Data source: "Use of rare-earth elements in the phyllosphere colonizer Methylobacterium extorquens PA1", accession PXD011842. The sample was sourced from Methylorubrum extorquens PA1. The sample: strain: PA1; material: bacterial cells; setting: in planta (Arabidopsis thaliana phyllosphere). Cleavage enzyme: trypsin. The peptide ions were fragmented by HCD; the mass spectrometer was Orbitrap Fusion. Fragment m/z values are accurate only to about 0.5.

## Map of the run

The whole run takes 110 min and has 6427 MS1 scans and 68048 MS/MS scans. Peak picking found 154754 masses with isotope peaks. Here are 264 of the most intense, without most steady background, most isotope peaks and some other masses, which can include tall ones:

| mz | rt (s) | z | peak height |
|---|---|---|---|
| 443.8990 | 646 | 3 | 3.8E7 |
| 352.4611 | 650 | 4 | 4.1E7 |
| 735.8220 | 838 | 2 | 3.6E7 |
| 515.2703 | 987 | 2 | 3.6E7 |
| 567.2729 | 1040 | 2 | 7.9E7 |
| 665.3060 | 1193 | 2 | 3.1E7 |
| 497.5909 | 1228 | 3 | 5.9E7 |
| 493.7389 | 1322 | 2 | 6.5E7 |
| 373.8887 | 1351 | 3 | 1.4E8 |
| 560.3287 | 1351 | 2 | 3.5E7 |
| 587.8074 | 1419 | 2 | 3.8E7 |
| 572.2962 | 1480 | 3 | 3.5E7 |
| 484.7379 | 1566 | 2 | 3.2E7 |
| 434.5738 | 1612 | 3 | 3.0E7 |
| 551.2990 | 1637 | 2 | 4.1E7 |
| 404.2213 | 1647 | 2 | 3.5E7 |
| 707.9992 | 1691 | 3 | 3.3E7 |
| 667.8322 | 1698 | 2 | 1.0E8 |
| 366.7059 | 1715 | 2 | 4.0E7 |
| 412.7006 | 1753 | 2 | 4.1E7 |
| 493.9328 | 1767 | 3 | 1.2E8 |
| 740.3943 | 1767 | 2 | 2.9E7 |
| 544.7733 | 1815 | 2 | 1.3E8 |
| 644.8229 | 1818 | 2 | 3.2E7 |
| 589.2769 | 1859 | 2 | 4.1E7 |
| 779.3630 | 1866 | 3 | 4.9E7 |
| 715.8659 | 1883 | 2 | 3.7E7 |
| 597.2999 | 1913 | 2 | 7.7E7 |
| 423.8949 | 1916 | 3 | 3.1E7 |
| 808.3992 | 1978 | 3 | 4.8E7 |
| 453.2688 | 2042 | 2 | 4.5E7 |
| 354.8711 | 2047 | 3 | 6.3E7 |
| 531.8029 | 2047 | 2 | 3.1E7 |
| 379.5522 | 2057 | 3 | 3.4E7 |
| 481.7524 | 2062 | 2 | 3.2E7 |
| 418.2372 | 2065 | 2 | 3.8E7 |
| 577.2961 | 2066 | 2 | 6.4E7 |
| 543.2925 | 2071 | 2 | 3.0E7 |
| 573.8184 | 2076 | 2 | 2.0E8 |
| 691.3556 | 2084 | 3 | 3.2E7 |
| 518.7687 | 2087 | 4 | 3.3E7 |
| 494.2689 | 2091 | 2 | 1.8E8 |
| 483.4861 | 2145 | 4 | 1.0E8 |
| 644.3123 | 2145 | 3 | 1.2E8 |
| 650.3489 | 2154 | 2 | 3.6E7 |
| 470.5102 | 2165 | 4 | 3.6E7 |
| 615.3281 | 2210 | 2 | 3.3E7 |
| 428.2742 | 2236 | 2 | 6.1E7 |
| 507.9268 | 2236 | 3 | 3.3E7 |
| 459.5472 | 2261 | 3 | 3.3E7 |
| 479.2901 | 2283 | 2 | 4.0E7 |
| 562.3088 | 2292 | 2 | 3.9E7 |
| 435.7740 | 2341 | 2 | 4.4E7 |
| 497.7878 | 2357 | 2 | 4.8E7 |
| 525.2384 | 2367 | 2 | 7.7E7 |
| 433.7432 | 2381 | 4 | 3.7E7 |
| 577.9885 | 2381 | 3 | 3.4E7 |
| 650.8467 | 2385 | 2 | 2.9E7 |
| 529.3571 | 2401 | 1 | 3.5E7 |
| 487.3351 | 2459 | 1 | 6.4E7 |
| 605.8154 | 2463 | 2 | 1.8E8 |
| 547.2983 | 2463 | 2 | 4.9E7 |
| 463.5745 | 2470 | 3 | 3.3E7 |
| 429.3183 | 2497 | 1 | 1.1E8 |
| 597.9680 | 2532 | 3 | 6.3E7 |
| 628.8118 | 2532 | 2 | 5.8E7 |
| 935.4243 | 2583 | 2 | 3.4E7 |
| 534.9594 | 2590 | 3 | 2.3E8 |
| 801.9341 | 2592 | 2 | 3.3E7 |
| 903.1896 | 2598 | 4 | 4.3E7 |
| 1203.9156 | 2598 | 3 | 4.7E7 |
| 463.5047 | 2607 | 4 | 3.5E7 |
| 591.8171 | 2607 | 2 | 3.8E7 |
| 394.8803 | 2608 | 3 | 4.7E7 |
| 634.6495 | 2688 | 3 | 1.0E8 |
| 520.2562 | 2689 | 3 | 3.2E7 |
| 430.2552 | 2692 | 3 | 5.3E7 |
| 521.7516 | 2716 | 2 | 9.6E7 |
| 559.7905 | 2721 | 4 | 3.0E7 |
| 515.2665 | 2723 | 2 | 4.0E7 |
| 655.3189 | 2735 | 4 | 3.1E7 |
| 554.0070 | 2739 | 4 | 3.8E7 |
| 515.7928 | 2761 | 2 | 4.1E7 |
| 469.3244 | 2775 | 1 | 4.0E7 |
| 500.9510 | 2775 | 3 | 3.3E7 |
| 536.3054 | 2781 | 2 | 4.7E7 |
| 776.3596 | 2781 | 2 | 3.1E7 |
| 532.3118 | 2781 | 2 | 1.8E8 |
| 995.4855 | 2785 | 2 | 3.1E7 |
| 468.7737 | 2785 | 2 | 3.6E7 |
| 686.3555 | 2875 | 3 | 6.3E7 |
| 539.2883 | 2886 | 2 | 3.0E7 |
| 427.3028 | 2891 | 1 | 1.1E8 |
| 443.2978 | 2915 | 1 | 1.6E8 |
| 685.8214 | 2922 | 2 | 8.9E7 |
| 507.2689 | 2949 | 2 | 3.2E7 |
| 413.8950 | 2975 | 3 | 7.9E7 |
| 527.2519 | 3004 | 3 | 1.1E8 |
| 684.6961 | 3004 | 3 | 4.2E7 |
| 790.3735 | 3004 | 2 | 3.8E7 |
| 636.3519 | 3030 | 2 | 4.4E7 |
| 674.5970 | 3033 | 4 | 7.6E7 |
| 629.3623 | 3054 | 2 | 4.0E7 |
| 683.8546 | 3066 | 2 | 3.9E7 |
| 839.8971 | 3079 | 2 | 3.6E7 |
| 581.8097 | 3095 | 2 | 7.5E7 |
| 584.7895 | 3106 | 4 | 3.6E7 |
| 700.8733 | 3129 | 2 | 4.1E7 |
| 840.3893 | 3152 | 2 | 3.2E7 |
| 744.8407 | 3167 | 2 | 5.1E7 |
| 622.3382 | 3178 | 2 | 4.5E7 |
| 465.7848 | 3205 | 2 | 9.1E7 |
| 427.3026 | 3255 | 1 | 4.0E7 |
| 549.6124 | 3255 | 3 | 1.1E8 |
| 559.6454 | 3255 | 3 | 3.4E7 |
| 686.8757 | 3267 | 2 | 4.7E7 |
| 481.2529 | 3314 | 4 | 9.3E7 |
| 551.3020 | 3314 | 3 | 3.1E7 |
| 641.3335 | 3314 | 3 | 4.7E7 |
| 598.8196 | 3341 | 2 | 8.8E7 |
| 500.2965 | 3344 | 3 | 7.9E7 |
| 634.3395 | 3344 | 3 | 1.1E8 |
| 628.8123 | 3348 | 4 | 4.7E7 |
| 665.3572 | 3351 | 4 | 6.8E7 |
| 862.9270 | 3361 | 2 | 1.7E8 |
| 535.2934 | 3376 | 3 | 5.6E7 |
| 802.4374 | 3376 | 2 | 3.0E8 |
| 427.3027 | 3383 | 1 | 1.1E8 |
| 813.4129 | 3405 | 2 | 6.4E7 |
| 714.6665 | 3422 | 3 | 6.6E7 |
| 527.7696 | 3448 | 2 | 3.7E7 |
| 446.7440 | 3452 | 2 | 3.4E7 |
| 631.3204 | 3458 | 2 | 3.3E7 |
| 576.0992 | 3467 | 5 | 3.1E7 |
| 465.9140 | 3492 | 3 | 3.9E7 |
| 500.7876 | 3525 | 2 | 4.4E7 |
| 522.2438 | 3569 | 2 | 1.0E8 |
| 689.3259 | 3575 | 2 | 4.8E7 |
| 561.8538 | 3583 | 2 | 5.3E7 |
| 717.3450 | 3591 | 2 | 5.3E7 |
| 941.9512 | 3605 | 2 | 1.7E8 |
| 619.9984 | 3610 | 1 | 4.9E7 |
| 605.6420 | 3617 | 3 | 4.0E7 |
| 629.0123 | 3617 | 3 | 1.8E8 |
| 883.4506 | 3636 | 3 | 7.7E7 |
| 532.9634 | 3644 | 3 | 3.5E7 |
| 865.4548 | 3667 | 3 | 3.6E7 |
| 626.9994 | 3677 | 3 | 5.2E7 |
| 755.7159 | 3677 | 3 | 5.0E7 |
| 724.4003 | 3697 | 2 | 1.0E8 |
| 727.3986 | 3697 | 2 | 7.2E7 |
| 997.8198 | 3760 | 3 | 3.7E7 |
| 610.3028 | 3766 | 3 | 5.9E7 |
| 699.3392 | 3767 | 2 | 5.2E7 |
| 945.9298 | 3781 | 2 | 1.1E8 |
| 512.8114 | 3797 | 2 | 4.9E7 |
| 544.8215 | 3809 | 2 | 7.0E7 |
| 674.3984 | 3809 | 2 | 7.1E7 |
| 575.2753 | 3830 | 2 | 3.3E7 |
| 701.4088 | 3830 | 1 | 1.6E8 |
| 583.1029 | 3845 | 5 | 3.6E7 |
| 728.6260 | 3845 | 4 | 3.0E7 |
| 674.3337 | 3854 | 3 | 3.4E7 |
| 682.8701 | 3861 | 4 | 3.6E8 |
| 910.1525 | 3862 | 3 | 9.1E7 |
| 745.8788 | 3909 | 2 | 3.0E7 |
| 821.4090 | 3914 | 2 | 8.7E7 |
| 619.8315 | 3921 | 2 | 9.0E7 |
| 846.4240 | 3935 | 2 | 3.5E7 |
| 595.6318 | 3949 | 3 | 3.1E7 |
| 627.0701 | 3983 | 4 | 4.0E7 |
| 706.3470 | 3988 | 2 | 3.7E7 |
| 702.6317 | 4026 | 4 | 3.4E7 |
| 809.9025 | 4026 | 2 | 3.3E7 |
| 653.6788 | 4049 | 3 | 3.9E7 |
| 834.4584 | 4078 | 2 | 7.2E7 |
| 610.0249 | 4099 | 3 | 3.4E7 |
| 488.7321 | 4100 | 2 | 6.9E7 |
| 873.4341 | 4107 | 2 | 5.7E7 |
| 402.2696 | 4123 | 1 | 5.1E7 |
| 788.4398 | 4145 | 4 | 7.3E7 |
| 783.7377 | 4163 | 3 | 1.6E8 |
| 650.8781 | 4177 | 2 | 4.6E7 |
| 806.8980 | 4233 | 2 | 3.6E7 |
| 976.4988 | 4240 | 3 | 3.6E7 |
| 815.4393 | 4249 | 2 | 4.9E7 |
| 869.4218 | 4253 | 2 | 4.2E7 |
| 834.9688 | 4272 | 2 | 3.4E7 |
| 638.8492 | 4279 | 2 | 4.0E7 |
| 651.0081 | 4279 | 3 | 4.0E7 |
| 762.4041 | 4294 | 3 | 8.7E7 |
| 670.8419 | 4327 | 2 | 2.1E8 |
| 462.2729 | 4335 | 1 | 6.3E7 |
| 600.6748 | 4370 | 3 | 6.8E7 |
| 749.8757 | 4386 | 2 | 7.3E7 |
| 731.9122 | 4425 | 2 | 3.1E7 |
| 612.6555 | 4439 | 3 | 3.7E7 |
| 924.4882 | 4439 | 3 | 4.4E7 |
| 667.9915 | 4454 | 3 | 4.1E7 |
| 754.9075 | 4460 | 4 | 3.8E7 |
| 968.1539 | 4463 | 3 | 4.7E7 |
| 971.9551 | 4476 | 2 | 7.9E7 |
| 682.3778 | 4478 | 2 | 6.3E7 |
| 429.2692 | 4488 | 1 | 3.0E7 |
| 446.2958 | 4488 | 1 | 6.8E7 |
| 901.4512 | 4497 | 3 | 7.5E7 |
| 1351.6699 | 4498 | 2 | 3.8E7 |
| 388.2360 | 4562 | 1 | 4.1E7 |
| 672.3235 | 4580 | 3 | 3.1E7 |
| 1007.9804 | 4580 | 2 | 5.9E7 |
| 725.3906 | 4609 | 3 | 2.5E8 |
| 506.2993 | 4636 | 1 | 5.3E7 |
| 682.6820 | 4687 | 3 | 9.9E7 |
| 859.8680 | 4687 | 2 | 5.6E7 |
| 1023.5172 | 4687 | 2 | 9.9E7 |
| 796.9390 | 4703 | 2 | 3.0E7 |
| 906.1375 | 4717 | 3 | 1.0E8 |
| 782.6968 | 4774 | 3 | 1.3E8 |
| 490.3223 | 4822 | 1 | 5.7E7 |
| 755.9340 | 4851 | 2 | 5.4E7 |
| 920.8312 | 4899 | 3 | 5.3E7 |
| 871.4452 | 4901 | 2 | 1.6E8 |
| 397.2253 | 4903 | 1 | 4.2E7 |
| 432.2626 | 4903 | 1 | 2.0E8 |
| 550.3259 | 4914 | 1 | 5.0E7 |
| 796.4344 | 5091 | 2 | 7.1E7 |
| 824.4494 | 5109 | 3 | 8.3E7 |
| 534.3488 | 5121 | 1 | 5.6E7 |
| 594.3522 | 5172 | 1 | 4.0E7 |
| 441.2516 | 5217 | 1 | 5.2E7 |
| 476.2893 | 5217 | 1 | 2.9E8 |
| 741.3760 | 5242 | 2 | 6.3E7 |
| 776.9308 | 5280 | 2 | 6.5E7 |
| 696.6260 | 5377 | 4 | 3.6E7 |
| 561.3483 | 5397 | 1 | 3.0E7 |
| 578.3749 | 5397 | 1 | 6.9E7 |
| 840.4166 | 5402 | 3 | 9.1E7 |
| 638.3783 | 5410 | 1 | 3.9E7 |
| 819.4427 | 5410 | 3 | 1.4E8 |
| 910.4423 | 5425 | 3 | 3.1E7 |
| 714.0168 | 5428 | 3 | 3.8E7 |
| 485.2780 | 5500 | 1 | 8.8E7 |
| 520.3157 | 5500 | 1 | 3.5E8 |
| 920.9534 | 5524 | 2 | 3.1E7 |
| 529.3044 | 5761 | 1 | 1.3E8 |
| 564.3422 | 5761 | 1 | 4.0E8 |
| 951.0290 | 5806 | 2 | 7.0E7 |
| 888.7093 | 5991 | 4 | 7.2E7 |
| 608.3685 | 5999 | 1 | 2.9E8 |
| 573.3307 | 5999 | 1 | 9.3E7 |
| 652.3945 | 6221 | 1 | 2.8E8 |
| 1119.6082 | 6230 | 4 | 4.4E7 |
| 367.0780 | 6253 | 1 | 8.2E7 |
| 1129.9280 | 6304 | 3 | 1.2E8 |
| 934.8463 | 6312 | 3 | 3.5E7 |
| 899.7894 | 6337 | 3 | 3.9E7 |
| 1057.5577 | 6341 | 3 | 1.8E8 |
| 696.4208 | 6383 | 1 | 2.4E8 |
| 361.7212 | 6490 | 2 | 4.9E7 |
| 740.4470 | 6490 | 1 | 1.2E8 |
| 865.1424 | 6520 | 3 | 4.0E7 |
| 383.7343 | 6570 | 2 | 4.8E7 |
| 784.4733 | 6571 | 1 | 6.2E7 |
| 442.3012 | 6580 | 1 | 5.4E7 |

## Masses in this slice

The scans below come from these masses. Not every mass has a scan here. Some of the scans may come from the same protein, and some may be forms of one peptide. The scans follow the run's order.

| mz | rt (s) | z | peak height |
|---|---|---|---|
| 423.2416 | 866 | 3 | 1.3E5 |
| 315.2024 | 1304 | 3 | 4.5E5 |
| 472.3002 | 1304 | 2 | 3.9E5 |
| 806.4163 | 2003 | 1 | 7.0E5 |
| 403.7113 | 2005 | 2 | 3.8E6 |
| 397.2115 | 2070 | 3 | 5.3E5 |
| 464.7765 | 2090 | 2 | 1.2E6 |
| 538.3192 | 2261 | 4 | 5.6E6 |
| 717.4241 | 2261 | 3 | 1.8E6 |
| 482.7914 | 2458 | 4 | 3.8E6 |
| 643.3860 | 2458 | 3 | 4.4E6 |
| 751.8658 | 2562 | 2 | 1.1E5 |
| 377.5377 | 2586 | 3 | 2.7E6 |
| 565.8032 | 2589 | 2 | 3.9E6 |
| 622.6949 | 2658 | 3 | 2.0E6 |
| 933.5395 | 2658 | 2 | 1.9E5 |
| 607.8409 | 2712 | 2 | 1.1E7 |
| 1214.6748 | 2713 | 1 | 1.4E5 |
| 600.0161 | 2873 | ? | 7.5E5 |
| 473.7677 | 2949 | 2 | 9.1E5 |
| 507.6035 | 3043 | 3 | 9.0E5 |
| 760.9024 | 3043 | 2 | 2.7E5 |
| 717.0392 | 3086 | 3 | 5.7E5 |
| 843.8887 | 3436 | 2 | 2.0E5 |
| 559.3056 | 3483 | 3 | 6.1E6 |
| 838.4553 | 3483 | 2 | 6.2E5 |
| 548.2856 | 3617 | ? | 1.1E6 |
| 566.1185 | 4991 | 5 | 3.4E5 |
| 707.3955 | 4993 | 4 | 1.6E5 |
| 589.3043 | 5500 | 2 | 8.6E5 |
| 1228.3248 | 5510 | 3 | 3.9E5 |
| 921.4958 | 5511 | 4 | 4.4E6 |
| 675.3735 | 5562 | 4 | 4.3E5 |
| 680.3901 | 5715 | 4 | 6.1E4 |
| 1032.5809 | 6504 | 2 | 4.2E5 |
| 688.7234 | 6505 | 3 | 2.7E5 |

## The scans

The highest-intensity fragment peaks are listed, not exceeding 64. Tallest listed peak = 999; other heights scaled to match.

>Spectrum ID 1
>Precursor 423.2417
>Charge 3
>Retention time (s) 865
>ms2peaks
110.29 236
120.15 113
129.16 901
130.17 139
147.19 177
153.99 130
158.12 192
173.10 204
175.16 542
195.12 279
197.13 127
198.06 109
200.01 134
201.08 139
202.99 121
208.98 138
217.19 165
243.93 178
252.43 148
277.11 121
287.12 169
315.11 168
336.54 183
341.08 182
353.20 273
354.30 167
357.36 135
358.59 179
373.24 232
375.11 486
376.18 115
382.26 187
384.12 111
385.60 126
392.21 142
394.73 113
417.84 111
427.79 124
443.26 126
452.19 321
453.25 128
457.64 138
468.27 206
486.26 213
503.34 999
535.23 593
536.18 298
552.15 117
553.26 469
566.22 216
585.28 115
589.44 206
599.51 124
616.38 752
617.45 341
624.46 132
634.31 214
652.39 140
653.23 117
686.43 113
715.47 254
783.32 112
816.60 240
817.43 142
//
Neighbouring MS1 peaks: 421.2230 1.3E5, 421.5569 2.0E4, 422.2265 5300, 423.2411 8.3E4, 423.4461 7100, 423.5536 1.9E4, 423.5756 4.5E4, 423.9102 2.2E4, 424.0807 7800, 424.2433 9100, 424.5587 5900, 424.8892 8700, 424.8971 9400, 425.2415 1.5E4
Proposed sequence: HGSAVTVLKAER
Confidence in the match: 99%
Peak labels: 503.34 [y4], 616.38 [y5], 175.16 [y1], 375.11 [y3], 553.26 [b6], 617.45 [y5 iso1], 452.19 [b5], 195.12 [b2], 353.20 [b4], 715.47 [y6], 816.60 [y7], 634.31 [b7-H2O], 486.26 [y4-NH3], 158.12 [y1-NH3], 287.12 [y2-NH3], 817.43 [y7 iso1], 652.39 [b7], 453.25 [b5 iso1], 277.11 [b6 2+], 376.18 [y3 iso1]

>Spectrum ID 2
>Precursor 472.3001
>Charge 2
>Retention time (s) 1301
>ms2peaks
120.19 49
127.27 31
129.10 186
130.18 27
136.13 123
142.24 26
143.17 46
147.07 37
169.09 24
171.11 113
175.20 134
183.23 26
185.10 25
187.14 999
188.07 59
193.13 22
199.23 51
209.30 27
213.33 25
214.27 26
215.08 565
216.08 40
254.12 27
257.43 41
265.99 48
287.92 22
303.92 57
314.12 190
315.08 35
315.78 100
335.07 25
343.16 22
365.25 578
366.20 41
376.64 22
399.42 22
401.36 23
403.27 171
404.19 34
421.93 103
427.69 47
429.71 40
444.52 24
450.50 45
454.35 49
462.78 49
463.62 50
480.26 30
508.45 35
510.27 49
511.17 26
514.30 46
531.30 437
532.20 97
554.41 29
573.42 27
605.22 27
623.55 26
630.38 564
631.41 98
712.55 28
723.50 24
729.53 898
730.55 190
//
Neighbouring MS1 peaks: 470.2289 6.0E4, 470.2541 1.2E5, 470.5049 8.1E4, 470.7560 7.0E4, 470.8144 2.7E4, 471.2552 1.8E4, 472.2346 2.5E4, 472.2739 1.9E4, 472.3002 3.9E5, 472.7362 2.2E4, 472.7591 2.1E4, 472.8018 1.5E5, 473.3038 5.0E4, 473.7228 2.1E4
Proposed sequence: TIVVKVER
Confidence in the match: 99%
Peak labels: 187.14 [a2], 729.53 [y6], 365.25 [y6 2+], 215.08 [b2], 630.38 [y5], 531.30 [y4], 730.55 [y6 iso1], 314.12 [b3], 403.27 [y3], 175.20 [y1], 421.93 [y7 2+], 315.78 [y5 2+], 631.41 [y5 iso1], 532.20 [y4 iso1], 514.30 [y4-NH3], 404.19 [y3 iso1]

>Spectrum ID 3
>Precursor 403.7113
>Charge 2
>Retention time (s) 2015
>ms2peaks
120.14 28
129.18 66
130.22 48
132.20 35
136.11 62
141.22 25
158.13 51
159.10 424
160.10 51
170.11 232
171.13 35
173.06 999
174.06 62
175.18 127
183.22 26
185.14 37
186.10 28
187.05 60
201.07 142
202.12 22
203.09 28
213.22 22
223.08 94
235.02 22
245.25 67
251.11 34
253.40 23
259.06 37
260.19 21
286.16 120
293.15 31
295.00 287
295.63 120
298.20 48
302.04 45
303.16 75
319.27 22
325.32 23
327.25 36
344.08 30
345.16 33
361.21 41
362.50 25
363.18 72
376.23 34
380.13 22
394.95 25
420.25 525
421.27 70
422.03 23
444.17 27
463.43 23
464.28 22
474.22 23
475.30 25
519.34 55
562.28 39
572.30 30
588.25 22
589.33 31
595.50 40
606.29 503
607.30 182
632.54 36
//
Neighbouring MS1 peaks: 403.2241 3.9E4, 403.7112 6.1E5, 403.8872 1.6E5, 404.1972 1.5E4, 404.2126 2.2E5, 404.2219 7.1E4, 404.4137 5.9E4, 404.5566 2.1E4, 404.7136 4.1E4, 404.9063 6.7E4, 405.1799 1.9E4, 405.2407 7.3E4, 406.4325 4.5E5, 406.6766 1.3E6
Proposed sequence: SLWGTSR
Confidence in the match: 95%
Peak labels: 173.06 [a2], 420.25 [y4], 606.29 [y5], 159.10 [W immonium], 607.30 [y5 iso1], 201.07 [b2], 175.18 [y1], 363.18 [y3], 421.27 [y4 iso1], 158.13 [y1-NH3], 345.16 [y3-H2O], 444.17 [b4], 588.25 [y5-H2O]

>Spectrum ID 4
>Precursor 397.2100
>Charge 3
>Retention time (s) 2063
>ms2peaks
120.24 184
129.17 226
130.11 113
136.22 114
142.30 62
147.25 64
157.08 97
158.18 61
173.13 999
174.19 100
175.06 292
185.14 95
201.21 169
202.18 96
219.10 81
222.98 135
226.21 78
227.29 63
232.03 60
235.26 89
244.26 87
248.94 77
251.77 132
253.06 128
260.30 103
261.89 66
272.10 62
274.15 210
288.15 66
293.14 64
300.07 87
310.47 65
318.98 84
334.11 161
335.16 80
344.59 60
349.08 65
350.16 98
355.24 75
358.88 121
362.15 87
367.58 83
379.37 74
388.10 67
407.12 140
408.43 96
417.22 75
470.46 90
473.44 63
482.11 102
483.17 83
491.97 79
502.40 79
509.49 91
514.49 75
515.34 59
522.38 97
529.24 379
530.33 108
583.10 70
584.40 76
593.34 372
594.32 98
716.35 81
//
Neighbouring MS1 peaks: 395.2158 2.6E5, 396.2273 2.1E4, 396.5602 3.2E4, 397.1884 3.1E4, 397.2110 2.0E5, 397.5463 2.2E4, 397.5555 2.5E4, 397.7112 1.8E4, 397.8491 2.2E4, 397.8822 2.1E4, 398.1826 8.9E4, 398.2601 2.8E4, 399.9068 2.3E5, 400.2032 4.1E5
Proposed sequence: not identified

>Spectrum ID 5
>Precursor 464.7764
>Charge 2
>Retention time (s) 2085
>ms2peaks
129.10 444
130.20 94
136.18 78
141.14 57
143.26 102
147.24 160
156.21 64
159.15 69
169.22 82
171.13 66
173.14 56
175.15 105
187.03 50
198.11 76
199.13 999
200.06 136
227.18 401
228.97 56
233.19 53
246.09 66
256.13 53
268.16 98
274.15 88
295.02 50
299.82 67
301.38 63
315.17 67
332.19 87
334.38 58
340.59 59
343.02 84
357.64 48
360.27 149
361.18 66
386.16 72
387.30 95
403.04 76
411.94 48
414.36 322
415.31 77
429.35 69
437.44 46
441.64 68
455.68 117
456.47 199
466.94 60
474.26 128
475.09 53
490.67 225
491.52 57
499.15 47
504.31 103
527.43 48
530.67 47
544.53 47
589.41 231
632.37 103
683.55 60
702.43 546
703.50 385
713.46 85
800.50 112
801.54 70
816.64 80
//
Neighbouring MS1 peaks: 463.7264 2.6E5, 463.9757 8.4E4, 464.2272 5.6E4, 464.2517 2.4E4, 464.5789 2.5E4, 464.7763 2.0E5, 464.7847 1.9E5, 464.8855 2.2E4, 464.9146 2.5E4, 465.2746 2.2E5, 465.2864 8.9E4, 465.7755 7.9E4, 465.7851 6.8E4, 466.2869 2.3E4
Proposed sequence: IILDAAQGK
Confidence in the match: 99%
Peak labels: 199.13 [a2], 702.43 [y7], 129.10 [y1-H2O], 227.18 [b2], 589.41 [y6], 147.24 [y1], 474.26 [y5], 455.68 [parent-H2O 2+], 332.19 [y3], 386.16 [y4-NH3], 315.17 [y3-NH3], 475.09 [y5 iso1], 437.44 [b4-H2O]

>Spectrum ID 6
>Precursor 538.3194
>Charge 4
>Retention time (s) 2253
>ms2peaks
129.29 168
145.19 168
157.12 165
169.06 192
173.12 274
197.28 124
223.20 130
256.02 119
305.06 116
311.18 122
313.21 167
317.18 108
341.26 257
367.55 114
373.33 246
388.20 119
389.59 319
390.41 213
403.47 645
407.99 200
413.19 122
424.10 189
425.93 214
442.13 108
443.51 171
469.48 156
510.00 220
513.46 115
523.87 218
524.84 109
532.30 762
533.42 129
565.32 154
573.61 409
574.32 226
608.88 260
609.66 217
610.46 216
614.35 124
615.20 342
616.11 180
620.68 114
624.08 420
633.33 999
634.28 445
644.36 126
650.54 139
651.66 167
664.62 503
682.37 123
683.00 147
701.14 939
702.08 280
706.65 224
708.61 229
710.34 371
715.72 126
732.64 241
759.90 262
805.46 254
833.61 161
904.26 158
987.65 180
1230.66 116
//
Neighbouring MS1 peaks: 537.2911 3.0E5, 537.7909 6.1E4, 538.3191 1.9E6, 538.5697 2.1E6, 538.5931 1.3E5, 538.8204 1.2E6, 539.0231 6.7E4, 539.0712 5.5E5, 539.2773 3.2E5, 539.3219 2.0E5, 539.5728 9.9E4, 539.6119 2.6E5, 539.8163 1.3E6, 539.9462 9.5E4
Proposed sequence: VGKKPVPVPSGVTATVTGQTVK
Confidence in the match: 99%
Peak labels: 633.33 [y6], 701.14 [b15-H2O 2+], 532.30 [y5], 403.47 [b8 2+], 634.28 [y6 iso1], 624.08 [b13 2+], 573.61 [b12 2+], 710.34 [b15 2+], 759.90 [b16 2+], 805.46 [b8], 732.64 [y7], 706.65 [b7], 523.87 [b11 2+], 157.12 [b2], 833.61 [y8], 650.54 [b14-H2O 2+], 533.42 [y5 iso1], 413.19 [b4], 317.18 [y6 2+]

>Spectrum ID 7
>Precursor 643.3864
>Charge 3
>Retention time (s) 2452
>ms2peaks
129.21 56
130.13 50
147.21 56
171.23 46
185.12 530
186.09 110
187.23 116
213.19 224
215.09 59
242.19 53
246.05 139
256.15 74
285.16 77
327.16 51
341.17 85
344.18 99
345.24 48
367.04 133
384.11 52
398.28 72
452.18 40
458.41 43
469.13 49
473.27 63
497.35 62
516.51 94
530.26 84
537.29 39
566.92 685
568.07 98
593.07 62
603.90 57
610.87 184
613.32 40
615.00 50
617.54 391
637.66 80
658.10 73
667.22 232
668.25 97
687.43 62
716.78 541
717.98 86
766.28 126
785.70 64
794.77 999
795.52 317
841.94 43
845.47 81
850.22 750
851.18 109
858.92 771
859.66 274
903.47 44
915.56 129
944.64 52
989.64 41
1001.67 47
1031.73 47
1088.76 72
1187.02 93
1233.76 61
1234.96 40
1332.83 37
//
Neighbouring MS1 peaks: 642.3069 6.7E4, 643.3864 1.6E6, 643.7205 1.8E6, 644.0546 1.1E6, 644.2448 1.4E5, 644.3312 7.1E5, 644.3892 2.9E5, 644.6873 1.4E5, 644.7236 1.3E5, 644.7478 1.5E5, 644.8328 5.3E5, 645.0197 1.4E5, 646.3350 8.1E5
Proposed sequence: VLQGVVVSDKTDKTIVVK
Confidence in the match: 99%
Peak labels: 794.77 [y15 2+], 858.92 [y16 2+], 566.92 [y16-H2O 3+], 716.78 [y13 2+], 185.12 [a2], 617.54 [y11 2+], 667.22 [y12 2+], 213.19 [b2], 246.05 [y2], 766.28 [y14 2+], 344.18 [y6 2+], 516.51 [y9 2+], 341.17 [b3], 530.26 [y15 3+], 637.66 [parent-H2O 3+], 398.28 [b4], 687.43 [y6], 497.35 [b5], 1233.76 [y11], 147.21 [y1], 327.16 [y3-H2O], 1031.73 [y9], 903.47 [y8], 458.41 [y4], 841.94 [b16 2+], 1332.83 [y12]

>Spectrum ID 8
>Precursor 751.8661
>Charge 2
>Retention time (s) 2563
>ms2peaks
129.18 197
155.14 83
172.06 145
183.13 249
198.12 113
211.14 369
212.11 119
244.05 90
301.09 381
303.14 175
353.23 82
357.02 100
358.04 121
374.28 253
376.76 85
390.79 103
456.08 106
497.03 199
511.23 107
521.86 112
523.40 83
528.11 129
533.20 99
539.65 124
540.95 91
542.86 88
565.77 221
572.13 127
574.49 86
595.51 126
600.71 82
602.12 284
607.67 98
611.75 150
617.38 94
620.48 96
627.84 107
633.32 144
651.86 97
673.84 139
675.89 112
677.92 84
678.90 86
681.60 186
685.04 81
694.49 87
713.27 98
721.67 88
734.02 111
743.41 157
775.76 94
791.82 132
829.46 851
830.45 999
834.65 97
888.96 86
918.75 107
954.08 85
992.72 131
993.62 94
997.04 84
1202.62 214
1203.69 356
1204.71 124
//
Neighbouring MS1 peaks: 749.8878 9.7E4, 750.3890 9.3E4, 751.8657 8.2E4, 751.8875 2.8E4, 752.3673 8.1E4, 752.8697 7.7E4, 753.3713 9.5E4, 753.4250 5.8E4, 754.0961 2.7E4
Proposed sequence: NGEPLYPVTGGDQR
Confidence in the match: 99%
Peak labels: 829.46 [y8], 301.09 [b3], 1202.62 [y11], 303.14 [y2], 172.06 [b2], 633.32 [y6], 511.23 [b5], 155.14 [b2-NH3]

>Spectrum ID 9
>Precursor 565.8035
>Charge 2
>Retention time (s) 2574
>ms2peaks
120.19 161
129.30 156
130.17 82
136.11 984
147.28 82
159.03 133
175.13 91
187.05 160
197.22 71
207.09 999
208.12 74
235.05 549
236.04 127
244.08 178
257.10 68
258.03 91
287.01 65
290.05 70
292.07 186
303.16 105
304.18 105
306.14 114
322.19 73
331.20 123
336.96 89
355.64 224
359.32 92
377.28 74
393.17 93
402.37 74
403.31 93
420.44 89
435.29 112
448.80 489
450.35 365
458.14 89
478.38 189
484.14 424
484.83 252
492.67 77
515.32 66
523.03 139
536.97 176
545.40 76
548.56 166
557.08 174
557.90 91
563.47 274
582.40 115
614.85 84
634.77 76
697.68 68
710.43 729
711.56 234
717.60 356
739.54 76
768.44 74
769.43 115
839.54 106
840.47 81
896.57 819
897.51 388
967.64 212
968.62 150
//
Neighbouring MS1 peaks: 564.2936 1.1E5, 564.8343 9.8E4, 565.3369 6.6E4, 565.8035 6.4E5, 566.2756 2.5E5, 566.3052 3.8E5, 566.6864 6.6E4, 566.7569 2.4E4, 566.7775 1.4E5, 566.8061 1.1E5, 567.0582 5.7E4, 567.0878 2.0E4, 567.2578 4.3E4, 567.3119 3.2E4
Proposed sequence: YAGEFIFRK
Confidence in the match: 99%
Peak labels: 207.09 [a2], 896.57 [y7], 710.43 [y5], 235.05 [b2], 448.80 [y7 2+], 897.51 [y7 iso1], 450.35 [y3], 563.47 [y4], 711.56 [y5 iso1], 967.64 [y8], 292.07 [b3], 557.08 [parent-H2O 2+], 120.19 [F immonium], 968.62 [y8 iso1], 839.54 [y6], 303.16 [y2], 403.31 [b4-H2O], 420.44 [y6 2+], 147.28 [y1], 545.40 [y4-H2O]

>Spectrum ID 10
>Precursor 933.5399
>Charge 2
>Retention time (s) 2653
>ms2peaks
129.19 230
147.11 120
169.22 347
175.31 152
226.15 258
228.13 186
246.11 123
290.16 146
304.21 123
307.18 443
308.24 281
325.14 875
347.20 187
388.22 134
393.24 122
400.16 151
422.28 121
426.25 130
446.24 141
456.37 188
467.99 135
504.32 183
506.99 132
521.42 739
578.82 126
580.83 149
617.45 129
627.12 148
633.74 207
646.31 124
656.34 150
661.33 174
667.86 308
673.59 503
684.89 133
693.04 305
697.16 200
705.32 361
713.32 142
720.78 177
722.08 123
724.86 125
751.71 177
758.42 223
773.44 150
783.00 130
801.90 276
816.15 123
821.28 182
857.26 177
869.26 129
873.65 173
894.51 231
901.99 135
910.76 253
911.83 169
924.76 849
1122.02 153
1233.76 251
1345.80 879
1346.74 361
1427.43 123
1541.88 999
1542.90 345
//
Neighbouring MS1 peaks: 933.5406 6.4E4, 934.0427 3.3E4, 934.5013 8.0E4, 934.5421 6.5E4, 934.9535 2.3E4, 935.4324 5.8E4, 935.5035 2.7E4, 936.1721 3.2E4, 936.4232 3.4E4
Against scan 6, the neutral mass is about 284.18 Da lighter. Moved by the same mass, divided by the ion's charge: scan 6's b7 to 422.28 (b4 here), b8 to 521.42 (b5 here), b16 2+ to 617.45 (b13 2+ here).
Proposed sequence: KPVPVPSGVTATVTGQTVK
Confidence in the match: 99%
Peak labels: 1541.88 [y16], 1345.80 [y14], 325.14 [b3], 924.76 [parent-H2O 2+], 521.42 [b5], 673.59 [y14 2+], 307.18 [b3-H2O], 705.32 [b7], 1346.74 [y14 iso1], 1542.90 [y16 iso1], 667.86 [b14 2+], 226.15 [b2], 1233.76 [b13], 129.19 [y1-H2O], 347.20 [y3], 228.13 [y2-H2O], 504.32 [b5-NH3], 821.28 [y17 2+], 617.45 [b13 2+], 246.11 [y2], 422.28 [b4], 147.11 [y1]

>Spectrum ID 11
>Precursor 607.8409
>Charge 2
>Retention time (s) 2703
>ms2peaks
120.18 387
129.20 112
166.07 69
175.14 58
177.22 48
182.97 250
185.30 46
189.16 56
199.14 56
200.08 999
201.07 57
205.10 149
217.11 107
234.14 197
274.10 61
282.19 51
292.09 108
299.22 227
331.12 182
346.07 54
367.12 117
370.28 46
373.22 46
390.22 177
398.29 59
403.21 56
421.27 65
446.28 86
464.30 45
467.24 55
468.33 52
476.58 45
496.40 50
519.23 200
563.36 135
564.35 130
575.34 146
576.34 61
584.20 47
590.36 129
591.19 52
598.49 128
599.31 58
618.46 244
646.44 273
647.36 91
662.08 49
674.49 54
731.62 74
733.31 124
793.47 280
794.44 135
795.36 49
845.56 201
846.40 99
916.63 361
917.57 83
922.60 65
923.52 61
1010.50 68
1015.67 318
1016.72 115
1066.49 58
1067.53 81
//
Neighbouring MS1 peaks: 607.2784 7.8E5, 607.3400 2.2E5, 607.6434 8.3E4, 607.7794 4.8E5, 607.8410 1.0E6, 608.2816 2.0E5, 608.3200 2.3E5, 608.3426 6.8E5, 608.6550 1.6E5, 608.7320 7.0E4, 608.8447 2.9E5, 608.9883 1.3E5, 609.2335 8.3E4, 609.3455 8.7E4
Proposed sequence: AQVANLVEGVSK
Confidence in the match: 99%
Peak labels: 200.08 [b2], 916.63 [y9], 1015.67 [y10], 182.97 [b2-NH3], 618.46 [y6], 299.22 [b3], 845.56 [y8], 519.23 [y5], 234.14 [y2], 390.22 [y4], 1016.72 [y10 iso1], 129.20 [y1-H2O], 217.11 [y2-NH3], 846.40 [y8 iso1], 917.57 [y9 iso1], 731.62 [y7], 467.24 [b5-NH3], 282.19 [b3-NH3], 373.22 [y4-NH3], 370.28 [b4]

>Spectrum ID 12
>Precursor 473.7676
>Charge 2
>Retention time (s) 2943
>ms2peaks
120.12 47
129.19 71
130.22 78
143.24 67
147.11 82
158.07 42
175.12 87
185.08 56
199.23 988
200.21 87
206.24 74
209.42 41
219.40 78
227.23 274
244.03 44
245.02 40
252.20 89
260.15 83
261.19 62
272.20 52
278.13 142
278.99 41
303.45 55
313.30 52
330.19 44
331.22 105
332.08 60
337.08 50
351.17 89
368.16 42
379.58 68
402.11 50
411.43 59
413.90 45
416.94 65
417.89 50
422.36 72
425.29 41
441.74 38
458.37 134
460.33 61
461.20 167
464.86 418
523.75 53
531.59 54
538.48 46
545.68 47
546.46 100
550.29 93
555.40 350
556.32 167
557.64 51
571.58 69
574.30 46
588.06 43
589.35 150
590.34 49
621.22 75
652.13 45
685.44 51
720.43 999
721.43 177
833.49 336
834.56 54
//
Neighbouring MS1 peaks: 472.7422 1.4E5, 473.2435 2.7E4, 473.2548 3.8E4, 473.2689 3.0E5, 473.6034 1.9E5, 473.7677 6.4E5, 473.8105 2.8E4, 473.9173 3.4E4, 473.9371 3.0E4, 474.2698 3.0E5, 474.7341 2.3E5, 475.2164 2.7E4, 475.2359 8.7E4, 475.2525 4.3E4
Proposed sequence: ILMEEALK
Confidence in the match: 99%
Peak labels: 720.43 [y6], 199.23 [a2], 464.86 [parent-H2O 2+], 833.49 [y7], 227.23 [b2], 721.43 [y6 iso1], 589.35 [y5], 331.22 [y3], 260.15 [y2], 147.11 [y1], 129.19 [y1-H2O], 460.33 [y4], 834.56 [y7 iso1], 313.30 [y3-H2O], 590.34 [y5 iso1], 330.19 [a3]

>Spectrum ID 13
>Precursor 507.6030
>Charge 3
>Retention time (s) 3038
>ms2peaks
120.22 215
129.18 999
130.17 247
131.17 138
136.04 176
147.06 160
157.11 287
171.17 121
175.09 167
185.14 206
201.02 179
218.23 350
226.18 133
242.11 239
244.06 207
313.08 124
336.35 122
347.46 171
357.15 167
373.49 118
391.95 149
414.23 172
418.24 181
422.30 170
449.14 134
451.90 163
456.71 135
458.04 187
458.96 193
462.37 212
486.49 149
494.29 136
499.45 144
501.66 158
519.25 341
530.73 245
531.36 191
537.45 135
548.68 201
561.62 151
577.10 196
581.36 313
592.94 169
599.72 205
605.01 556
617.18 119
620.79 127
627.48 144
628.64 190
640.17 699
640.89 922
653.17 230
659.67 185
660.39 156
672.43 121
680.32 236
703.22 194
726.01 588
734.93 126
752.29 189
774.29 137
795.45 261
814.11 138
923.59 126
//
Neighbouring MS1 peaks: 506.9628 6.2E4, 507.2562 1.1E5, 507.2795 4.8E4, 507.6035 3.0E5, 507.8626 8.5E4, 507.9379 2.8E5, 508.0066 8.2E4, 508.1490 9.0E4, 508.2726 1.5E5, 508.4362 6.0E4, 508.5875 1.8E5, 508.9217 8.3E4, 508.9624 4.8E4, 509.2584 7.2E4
Proposed sequence: AGIAGDIKDVYAEAK
Confidence in the match: 99%
Peak labels: 129.18 [b2 or y1-H2O], 640.17 [y12 2+], 605.01 [y11 2+], 218.23 [y2], 519.25 [y9 2+], 581.36 [y5], 795.45 [y7], 242.11 [b3], 680.32 [y6], 418.24 [y4], 136.04 [Y immonium], 147.06 [y1], 923.59 [y8]

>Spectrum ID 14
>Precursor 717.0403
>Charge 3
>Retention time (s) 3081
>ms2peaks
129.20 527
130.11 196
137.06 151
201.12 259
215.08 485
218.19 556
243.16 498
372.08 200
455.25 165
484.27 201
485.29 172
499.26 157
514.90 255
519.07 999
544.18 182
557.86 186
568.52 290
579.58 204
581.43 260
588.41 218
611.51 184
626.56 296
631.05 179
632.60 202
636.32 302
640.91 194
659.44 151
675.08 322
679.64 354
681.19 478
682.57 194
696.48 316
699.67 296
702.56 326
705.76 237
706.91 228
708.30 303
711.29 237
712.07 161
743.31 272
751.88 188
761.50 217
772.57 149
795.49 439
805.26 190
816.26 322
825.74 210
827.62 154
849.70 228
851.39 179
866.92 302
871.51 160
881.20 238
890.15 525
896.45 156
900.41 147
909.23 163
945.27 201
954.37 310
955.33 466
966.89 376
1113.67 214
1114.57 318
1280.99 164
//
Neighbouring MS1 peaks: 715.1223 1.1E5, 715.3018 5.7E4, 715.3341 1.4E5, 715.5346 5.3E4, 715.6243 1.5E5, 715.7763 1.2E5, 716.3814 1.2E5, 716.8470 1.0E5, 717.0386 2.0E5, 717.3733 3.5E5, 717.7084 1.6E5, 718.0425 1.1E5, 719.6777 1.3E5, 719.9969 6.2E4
Compared with scan 13, this peptide measures about 628.31 Da heavier. Recurring here: that scan's y2, y5, y7 and y9 2+. Moved by the same mass, divided by the ion's charge: scan 13's y12 2+ to 954.37 (y18 2+ here).
Proposed sequence: LEEEKAGIAGDIKDVYAEAK
Confidence in the match: 90%
Peak labels: 519.07 [y9 2+], 218.19 [y2], 129.20 [y1-H2O], 243.16 [b2], 215.08 [a2], 795.49 [y7], 966.89 [b18 2+], 679.64 [y19 3+], 954.37 [y18 2+], 866.92 [b16 2+], 581.43 [y5], 711.29 [parent-H2O 3+], 1113.67 [b11], 945.27 [y18-H2O 2+], 484.27 [y14 3+ or b4-NH3], 372.08 [b3], 611.51 [b5-H2O]

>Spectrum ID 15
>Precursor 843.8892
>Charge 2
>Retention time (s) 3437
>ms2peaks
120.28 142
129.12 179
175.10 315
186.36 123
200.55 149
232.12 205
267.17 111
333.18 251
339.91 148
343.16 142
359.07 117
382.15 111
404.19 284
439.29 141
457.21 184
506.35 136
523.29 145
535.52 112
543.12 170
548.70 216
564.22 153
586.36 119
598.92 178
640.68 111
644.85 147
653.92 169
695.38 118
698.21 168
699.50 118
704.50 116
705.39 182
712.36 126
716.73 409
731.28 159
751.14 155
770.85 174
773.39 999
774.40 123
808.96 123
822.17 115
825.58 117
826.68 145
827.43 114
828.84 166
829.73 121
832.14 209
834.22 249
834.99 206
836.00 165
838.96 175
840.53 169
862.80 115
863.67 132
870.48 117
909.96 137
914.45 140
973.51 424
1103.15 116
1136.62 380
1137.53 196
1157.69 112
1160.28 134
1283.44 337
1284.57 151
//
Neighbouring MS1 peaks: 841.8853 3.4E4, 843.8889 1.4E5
Proposed sequence: FGQAFYEAGPAC(+57.02)GVGR
Confidence in the match: 99%
Peak labels: 773.39 [y8], 973.51 [y10], 1136.62 [y11], 1283.44 [y12], 175.10 [y1], 404.19 [b4], 333.18 [b3], 232.12 [y2], 1137.53 [y11 iso1], 1284.57 [y12 iso1], 523.29 [a5], 914.45 [b8], 774.40 [y8 iso1]

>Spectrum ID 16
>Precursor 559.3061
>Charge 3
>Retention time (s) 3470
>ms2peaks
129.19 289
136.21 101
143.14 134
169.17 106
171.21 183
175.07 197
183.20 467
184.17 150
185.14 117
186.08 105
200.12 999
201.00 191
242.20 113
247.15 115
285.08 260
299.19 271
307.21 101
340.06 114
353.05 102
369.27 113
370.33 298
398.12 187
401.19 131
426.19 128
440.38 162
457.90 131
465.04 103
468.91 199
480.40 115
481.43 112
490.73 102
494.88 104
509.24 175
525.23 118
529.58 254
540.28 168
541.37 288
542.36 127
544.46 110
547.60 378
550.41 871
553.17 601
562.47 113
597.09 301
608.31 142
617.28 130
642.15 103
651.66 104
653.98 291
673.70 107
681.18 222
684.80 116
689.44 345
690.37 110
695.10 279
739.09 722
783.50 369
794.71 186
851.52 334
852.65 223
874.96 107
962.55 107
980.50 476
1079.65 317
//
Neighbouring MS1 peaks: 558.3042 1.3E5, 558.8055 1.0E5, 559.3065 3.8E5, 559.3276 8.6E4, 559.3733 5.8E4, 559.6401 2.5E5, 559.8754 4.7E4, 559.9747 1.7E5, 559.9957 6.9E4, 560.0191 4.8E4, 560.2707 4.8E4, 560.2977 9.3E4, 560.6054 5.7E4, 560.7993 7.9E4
Compared with scan 11, the neutral mass is about 461.23 Da heavier. Recurring here: that scan's b2, b3 and b4. Moved by the same mass: scan 11's y4 to 851.52 (y8 here), y5 to 980.50 (y9 here), y6 to 1079.65 (y10 here).
Proposed sequence: AQVANLVEGVSKGFEK
Confidence in the match: 99%
Peak labels: 200.12 [b2], 739.09 [y14 2+], 553.17 [parent-H2O 3+], 980.50 [y9], 689.44 [y13 2+], 851.52 [y8], 1079.65 [y10], 597.09 [y11 2+], 370.33 [b4], 653.98 [y12 2+], 129.19 [y1-H2O], 299.19 [b3], 852.65 [y8 iso1], 540.28 [y10 2+], 608.31 [y5], 426.19 [y8 2+], 480.40 [y4], 490.73 [y9 2+]

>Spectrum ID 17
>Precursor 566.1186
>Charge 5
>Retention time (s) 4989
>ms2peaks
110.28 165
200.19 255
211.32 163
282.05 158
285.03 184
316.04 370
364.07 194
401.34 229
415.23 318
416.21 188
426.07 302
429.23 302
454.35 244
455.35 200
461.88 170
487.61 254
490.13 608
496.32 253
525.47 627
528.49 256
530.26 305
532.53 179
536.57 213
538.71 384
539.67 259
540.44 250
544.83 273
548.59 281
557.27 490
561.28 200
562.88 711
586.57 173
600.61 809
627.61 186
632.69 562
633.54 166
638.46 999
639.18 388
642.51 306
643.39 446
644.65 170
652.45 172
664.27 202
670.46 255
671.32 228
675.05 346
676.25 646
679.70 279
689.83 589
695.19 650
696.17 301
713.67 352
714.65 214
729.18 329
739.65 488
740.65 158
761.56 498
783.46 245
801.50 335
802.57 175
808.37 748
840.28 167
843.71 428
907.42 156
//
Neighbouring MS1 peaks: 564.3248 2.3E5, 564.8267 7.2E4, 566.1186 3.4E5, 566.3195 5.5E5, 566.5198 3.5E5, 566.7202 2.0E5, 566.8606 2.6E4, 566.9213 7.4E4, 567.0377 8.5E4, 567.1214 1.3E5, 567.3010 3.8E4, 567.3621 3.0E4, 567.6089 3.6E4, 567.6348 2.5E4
Proposed sequence: IPAFVDTGLNLAHVDDVAAGHLLALRK
Confidence in the match: 99%
Peak labels: 600.61 [y5], 808.37 [y15 2+], 490.13 [y9 2+], 689.83 [y13 2+], 739.65 [y14 2+], 643.39 [b6], 843.71 [y16 2+], 713.67 [y6], 801.50 [b8], 729.18 [y21 3+], 429.23 [b4], 426.07 [y7 2+], 528.49 [b5], 487.61 [y4 or y14-H2O 3+], 783.46 [b8-H2O], 401.34 [a4 or b8 2+], 714.65 [y6 iso1], 802.57 [b8 iso1], 840.28 [b16 2+], 110.28 [H immonium], 211.32 [b2]

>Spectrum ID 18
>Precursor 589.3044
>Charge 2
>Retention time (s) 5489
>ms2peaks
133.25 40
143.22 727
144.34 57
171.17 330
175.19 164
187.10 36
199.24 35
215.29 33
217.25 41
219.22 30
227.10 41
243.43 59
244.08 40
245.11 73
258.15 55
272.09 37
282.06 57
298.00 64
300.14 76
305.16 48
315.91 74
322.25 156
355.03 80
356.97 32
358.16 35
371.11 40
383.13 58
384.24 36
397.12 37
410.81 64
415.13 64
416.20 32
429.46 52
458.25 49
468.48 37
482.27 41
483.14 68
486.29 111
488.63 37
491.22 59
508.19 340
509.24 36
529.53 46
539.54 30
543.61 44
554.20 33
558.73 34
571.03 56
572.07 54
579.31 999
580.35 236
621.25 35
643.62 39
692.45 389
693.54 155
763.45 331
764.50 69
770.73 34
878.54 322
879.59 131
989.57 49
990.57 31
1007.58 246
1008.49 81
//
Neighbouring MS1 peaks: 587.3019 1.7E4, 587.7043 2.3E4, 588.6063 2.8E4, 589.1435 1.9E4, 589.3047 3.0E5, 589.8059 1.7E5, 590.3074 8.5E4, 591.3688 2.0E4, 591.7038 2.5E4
Proposed sequence: GLEDAIAWFR
Confidence in the match: 99%
Peak labels: 579.31 [y4], 143.22 [a2], 692.45 [y5], 508.19 [y3], 763.45 [y6], 171.17 [b2], 878.54 [y7], 1007.58 [y8], 175.19 [y1], 322.25 [y2], 693.54 [y5 iso1], 879.59 [y7 iso1], 486.29 [b5], 1008.49 [y8 iso1], 300.14 [b3], 764.50 [y6 iso1], 989.57 [y8-H2O], 458.25 [a5], 509.24 [y3 iso1]

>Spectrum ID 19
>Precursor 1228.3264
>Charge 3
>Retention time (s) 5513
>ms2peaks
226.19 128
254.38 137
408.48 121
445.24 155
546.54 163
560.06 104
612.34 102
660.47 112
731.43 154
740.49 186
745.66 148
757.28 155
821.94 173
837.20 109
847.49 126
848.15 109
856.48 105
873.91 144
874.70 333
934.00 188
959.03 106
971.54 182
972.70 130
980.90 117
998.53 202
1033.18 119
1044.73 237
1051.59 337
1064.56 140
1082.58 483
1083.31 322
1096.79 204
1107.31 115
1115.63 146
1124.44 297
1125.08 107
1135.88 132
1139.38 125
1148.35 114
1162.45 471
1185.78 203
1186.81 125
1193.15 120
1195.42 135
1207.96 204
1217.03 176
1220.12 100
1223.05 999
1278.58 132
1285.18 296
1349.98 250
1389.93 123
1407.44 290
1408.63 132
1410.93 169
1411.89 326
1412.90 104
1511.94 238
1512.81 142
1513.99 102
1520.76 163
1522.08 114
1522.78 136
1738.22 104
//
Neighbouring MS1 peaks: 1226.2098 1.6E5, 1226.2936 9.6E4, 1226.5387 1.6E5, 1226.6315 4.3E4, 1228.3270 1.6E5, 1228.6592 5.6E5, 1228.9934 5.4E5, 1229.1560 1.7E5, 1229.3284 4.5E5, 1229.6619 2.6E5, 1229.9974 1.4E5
Proposed sequence: LSLGYSHDIEYEIPAGITIVTPKPTEIVVSGIDR
Confidence in the match: 90%
Peak labels: 1082.58 [y21 2+], 1285.18 [y24 2+], 1511.94 [y14], 1185.78 [y11 or b22 2+], 998.53 [y19 2+], 740.49 [b7-H2O], 971.54 [b18-H2O 2+], 1410.93 [y13], 1520.76 [b13], 745.66 [y7], 1115.63 [b10], 1512.81 [y14 iso1], 1278.58 [b11], 980.90 [b18 2+]

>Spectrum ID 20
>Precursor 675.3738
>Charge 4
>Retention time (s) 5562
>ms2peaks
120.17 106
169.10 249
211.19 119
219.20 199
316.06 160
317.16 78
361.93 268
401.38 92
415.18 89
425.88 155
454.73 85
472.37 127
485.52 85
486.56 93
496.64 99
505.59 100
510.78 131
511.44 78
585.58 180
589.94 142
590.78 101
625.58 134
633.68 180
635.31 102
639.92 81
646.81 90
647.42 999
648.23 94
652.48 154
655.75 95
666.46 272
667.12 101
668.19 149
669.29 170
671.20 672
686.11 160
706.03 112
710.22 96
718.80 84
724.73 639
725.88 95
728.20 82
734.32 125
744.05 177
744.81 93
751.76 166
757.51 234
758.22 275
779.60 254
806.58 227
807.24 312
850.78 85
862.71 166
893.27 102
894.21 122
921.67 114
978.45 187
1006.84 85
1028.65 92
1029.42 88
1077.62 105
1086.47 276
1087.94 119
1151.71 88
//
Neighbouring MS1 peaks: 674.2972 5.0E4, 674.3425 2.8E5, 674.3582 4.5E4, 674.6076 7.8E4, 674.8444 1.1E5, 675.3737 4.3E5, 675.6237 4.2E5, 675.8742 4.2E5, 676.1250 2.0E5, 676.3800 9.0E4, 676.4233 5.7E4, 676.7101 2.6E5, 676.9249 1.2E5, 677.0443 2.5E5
Compared with scan 17, the neutral mass is about 128.09 Da lighter. Recurring here: scan 17's b2. Moved by the same mass, divided by the ion's charge: scan 17's y5 to 472.37 (y4 here), y6 to 585.58 (y5 here), y7 2+ to 361.93 (y6 2+ here), y9 2+ to 425.88 (y8 2+ here), y15 2+ to 744.05 (y14 2+ here).
Proposed sequence: IPAFVDTGLNLAHVDDVAAGHLLALR
Confidence in the match: 99%
Peak labels: 671.20 [parent-H2O 4+], 724.73 [y21 3+ or b14 2+], 1086.47 [y21 2+], 666.46 [b13-H2O 2+ or y13-H2O 2+], 361.93 [y6 2+], 779.60 [y7 or y15 2+], 978.45 [y19 2+], 633.68 [y18 3+], 585.58 [y5], 744.05 [y14 2+], 862.71 [y25 3+], 425.88 [y8 2+], 472.37 [y4], 211.19 [b2], 921.67 [y9], 120.17 [F immonium], 893.27 [y17 2+], 496.64 [y14 3+], 1028.65 [b10 or y20 2+], 401.38 [a4 or b8 2+], 850.78 [y8]

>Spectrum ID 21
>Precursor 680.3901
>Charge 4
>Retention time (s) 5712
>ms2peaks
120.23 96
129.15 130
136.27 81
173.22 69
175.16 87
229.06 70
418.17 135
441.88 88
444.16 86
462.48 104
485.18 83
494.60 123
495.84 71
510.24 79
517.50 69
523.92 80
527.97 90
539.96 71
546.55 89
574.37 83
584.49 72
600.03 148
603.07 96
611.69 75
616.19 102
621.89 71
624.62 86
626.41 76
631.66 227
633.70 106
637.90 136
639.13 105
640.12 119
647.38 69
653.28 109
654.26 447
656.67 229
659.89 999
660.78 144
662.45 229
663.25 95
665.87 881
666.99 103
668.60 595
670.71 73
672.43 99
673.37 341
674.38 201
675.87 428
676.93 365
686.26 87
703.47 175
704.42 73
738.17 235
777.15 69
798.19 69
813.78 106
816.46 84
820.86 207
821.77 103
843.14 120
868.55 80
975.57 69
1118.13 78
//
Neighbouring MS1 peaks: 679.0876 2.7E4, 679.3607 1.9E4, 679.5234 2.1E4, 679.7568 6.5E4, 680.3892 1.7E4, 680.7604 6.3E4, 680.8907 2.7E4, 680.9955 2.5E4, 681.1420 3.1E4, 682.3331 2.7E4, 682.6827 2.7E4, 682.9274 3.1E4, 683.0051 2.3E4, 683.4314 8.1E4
Proposed sequence: KAPTTRLPYAVIYPIAFISEQIAR
Confidence in the match: 90%
Peak labels: 675.87 [parent-H2O 4+], 738.17 [b13 2+], 656.67 [b12 2+], 703.47 [y6], 600.03 [b11 2+], 843.14 [b15 2+], 616.19 [y5], 120.23 [F immonium], 686.26 [y6-NH3], 175.16 [y1], 816.46 [y7], 574.37 [y10 2+], 136.27 [Y immonium], 229.06 [y2-NH3], 647.38 [b12-H2O 2+]

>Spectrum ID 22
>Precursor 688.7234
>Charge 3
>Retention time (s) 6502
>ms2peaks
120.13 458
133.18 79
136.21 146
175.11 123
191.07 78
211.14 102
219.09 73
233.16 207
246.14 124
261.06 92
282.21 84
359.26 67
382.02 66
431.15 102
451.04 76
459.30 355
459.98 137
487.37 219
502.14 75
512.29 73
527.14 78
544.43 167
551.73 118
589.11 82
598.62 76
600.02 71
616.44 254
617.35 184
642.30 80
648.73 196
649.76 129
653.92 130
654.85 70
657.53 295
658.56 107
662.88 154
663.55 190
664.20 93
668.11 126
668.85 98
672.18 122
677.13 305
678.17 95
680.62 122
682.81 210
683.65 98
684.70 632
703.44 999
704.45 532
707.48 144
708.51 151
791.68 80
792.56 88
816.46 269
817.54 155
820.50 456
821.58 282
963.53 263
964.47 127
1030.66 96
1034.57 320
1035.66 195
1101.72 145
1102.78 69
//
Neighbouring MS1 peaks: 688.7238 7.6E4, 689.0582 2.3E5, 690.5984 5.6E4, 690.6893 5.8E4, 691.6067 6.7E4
Against scan 21, this peptide measures about 654.38 Da lighter. The peaks in common include scan 21's y1, y5, y6 and y7.
Proposed sequence: LPYAVIYPIAFISEQIAR
Confidence in the match: 99%
Peak labels: 703.44 [y6], 120.13 [F immonium], 820.50 [b7], 459.30 [b8 2+], 1034.57 [y9], 657.53 [b6], 821.58 [b7 iso1], 816.46 [y7], 963.53 [y8], 616.44 [y5], 487.37 [y4], 682.81 [parent-H2O 3+], 1035.66 [y9 iso1], 544.43 [b5], 817.54 [y7 iso1], 136.21 [Y immonium], 1101.72 [b10], 964.47 [y8 iso1], 246.14 [y2], 175.11 [y1], 551.73 [b10 2+], 658.56 [b6 iso1], 211.14 [b2], 1030.66 [b9], 792.56 [a7], 1102.78 [b10 iso1], 359.26 [y3]

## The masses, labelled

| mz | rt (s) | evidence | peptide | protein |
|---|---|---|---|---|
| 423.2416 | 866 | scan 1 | HGSAVTVLKAER | DUF4159 domain-containing protein (A0AAX3WLJ7) |
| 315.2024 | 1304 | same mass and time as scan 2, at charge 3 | TIVVKVER | rpsQ |
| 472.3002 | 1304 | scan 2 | TIVVKVER | rpsQ |
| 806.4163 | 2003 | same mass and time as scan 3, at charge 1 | SLWGTSR | rplF |
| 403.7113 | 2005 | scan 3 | SLWGTSR | rplF |
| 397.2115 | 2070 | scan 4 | not assigned | - |
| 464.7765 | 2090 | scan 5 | IILDAAQGK | Putative dihydroflavonol-4-reductase (Dihydrokaempferol 4-reductase) (A0A2N9ATM1) |
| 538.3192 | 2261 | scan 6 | VGKKPVPVPSGVTATVTGQTVK | rplF |
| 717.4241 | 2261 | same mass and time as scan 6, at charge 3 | VGKKPVPVPSGVTATVTGQTVK | rplF |
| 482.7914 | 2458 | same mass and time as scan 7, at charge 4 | VLQGVVVSDKTDKTIVVK | rpsQ |
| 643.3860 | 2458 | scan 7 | VLQGVVVSDKTDKTIVVK | rpsQ |
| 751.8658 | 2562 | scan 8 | NGEPLYPVTGGDQR | DUF4159 domain-containing protein (A0AAX3WLJ7) |
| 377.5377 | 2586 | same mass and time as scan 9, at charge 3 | YAGEFIFRK | rplF |
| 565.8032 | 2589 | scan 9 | YAGEFIFRK | rplF |
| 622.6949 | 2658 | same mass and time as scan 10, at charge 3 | KPVPVPSGVTATVTGQTVK | rplF |
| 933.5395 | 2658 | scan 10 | KPVPVPSGVTATVTGQTVK | rplF |
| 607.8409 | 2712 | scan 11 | AQVANLVEGVSK | rplF |
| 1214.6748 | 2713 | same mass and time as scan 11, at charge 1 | AQVANLVEGVSK | rplF |
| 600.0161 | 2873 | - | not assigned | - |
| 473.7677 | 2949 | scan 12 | ILMEEALK | Putative dihydroflavonol-4-reductase (Dihydrokaempferol 4-reductase) (A0A2N9ATM1) |
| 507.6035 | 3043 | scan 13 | AGIAGDIKDVYAEAK | UPF0335 protein BK022_24425 (A0A1S1P472) |
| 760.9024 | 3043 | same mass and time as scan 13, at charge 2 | AGIAGDIKDVYAEAK | UPF0335 protein BK022_24425 (A0A1S1P472) |
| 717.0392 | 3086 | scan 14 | LEEEKAGIAGDIKDVYAEAK | UPF0335 protein BK022_24425 (A0A1S1P472) |
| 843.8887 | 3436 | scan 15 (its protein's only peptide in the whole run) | FGQAFYEAGPAC(+57.02)GVGR | TetR/AcrR family transcriptional regulator (A0AAX3WDU4) (rests on one peptide) |
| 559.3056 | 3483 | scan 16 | AQVANLVEGVSKGFEK | rplF |
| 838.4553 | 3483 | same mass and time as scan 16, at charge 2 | AQVANLVEGVSKGFEK | rplF |
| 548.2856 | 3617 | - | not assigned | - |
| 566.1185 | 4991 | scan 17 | IPAFVDTGLNLAHVDDVAAGHLLALRK | Putative dihydroflavonol-4-reductase (Dihydrokaempferol 4-reductase) (A0A2N9ATM1) |
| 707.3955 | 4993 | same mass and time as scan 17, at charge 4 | IPAFVDTGLNLAHVDDVAAGHLLALRK | Putative dihydroflavonol-4-reductase (Dihydrokaempferol 4-reductase) (A0A2N9ATM1) |
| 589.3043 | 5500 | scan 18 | GLEDAIAWFR | Putative dihydroflavonol-4-reductase (Dihydrokaempferol 4-reductase) (A0A2N9ATM1) |
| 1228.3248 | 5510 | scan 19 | LSLGYSHDIEYEIPAGITIVTPKPTEIVVSGIDR | rplF |
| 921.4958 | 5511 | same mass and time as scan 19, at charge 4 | LSLGYSHDIEYEIPAGITIVTPKPTEIVVSGIDR | rplF |
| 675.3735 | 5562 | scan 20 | IPAFVDTGLNLAHVDDVAAGHLLALR | Putative dihydroflavonol-4-reductase (Dihydrokaempferol 4-reductase) (A0A2N9ATM1) |
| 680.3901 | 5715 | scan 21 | KAPTTRLPYAVIYPIAFISEQIAR | Putative dihydroflavonol-4-reductase (Dihydrokaempferol 4-reductase) (A0A2N9ATM1) |
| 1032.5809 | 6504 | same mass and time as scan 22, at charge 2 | LPYAVIYPIAFISEQIAR | Putative dihydroflavonol-4-reductase (Dihydrokaempferol 4-reductase) (A0A2N9ATM1) |
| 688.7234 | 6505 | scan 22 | LPYAVIYPIAFISEQIAR | Putative dihydroflavonol-4-reductase (Dihydrokaempferol 4-reductase) (A0A2N9ATM1) |

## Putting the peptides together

- Scans 1 and 8: 2 peptides of DUF4159 domain-containing protein (KEC54_08460, A0AAX3WLJ7, Methylorubrum extorquens). These scans cover residues 212-223 and 895-908 of its 945 residues.
- Scans 2 and 7: 2 peptides of Small ribosomal subunit protein uS17 (rpsQ, A9W4R0, Methylorubrum extorquens). These scans cover residues 5-25 of its 88 residues.
- Scans 3, 6, 9, 10, 11, 16 and 19: 7 peptides of Large ribosomal subunit protein uL6 (rplF, A9W4S5, Methylorubrum extorquens). These scans cover residues 4-25, 63-85, 105-138 and 164-172 of its 177 residues.
- Scans 5, 12, 17, 18, 20, 21 and 22: 7 peptides of Putative dihydroflavonol-4-reductase (Dihydrokaempferol 4-reductase) (TK0001_4085, A0A2N9ATM1, Methylorubrum extorquens). These scans cover residues 113-120, 203-238, 268-291 and 332-341 of its 347 residues.
- Scans 13 and 14: 2 peptides of UPF0335 protein BK022_24425 (BK022_24425, A0A1S1P472, Methylorubrum extorquens). These scans cover residues 29-48 of its 88 residues.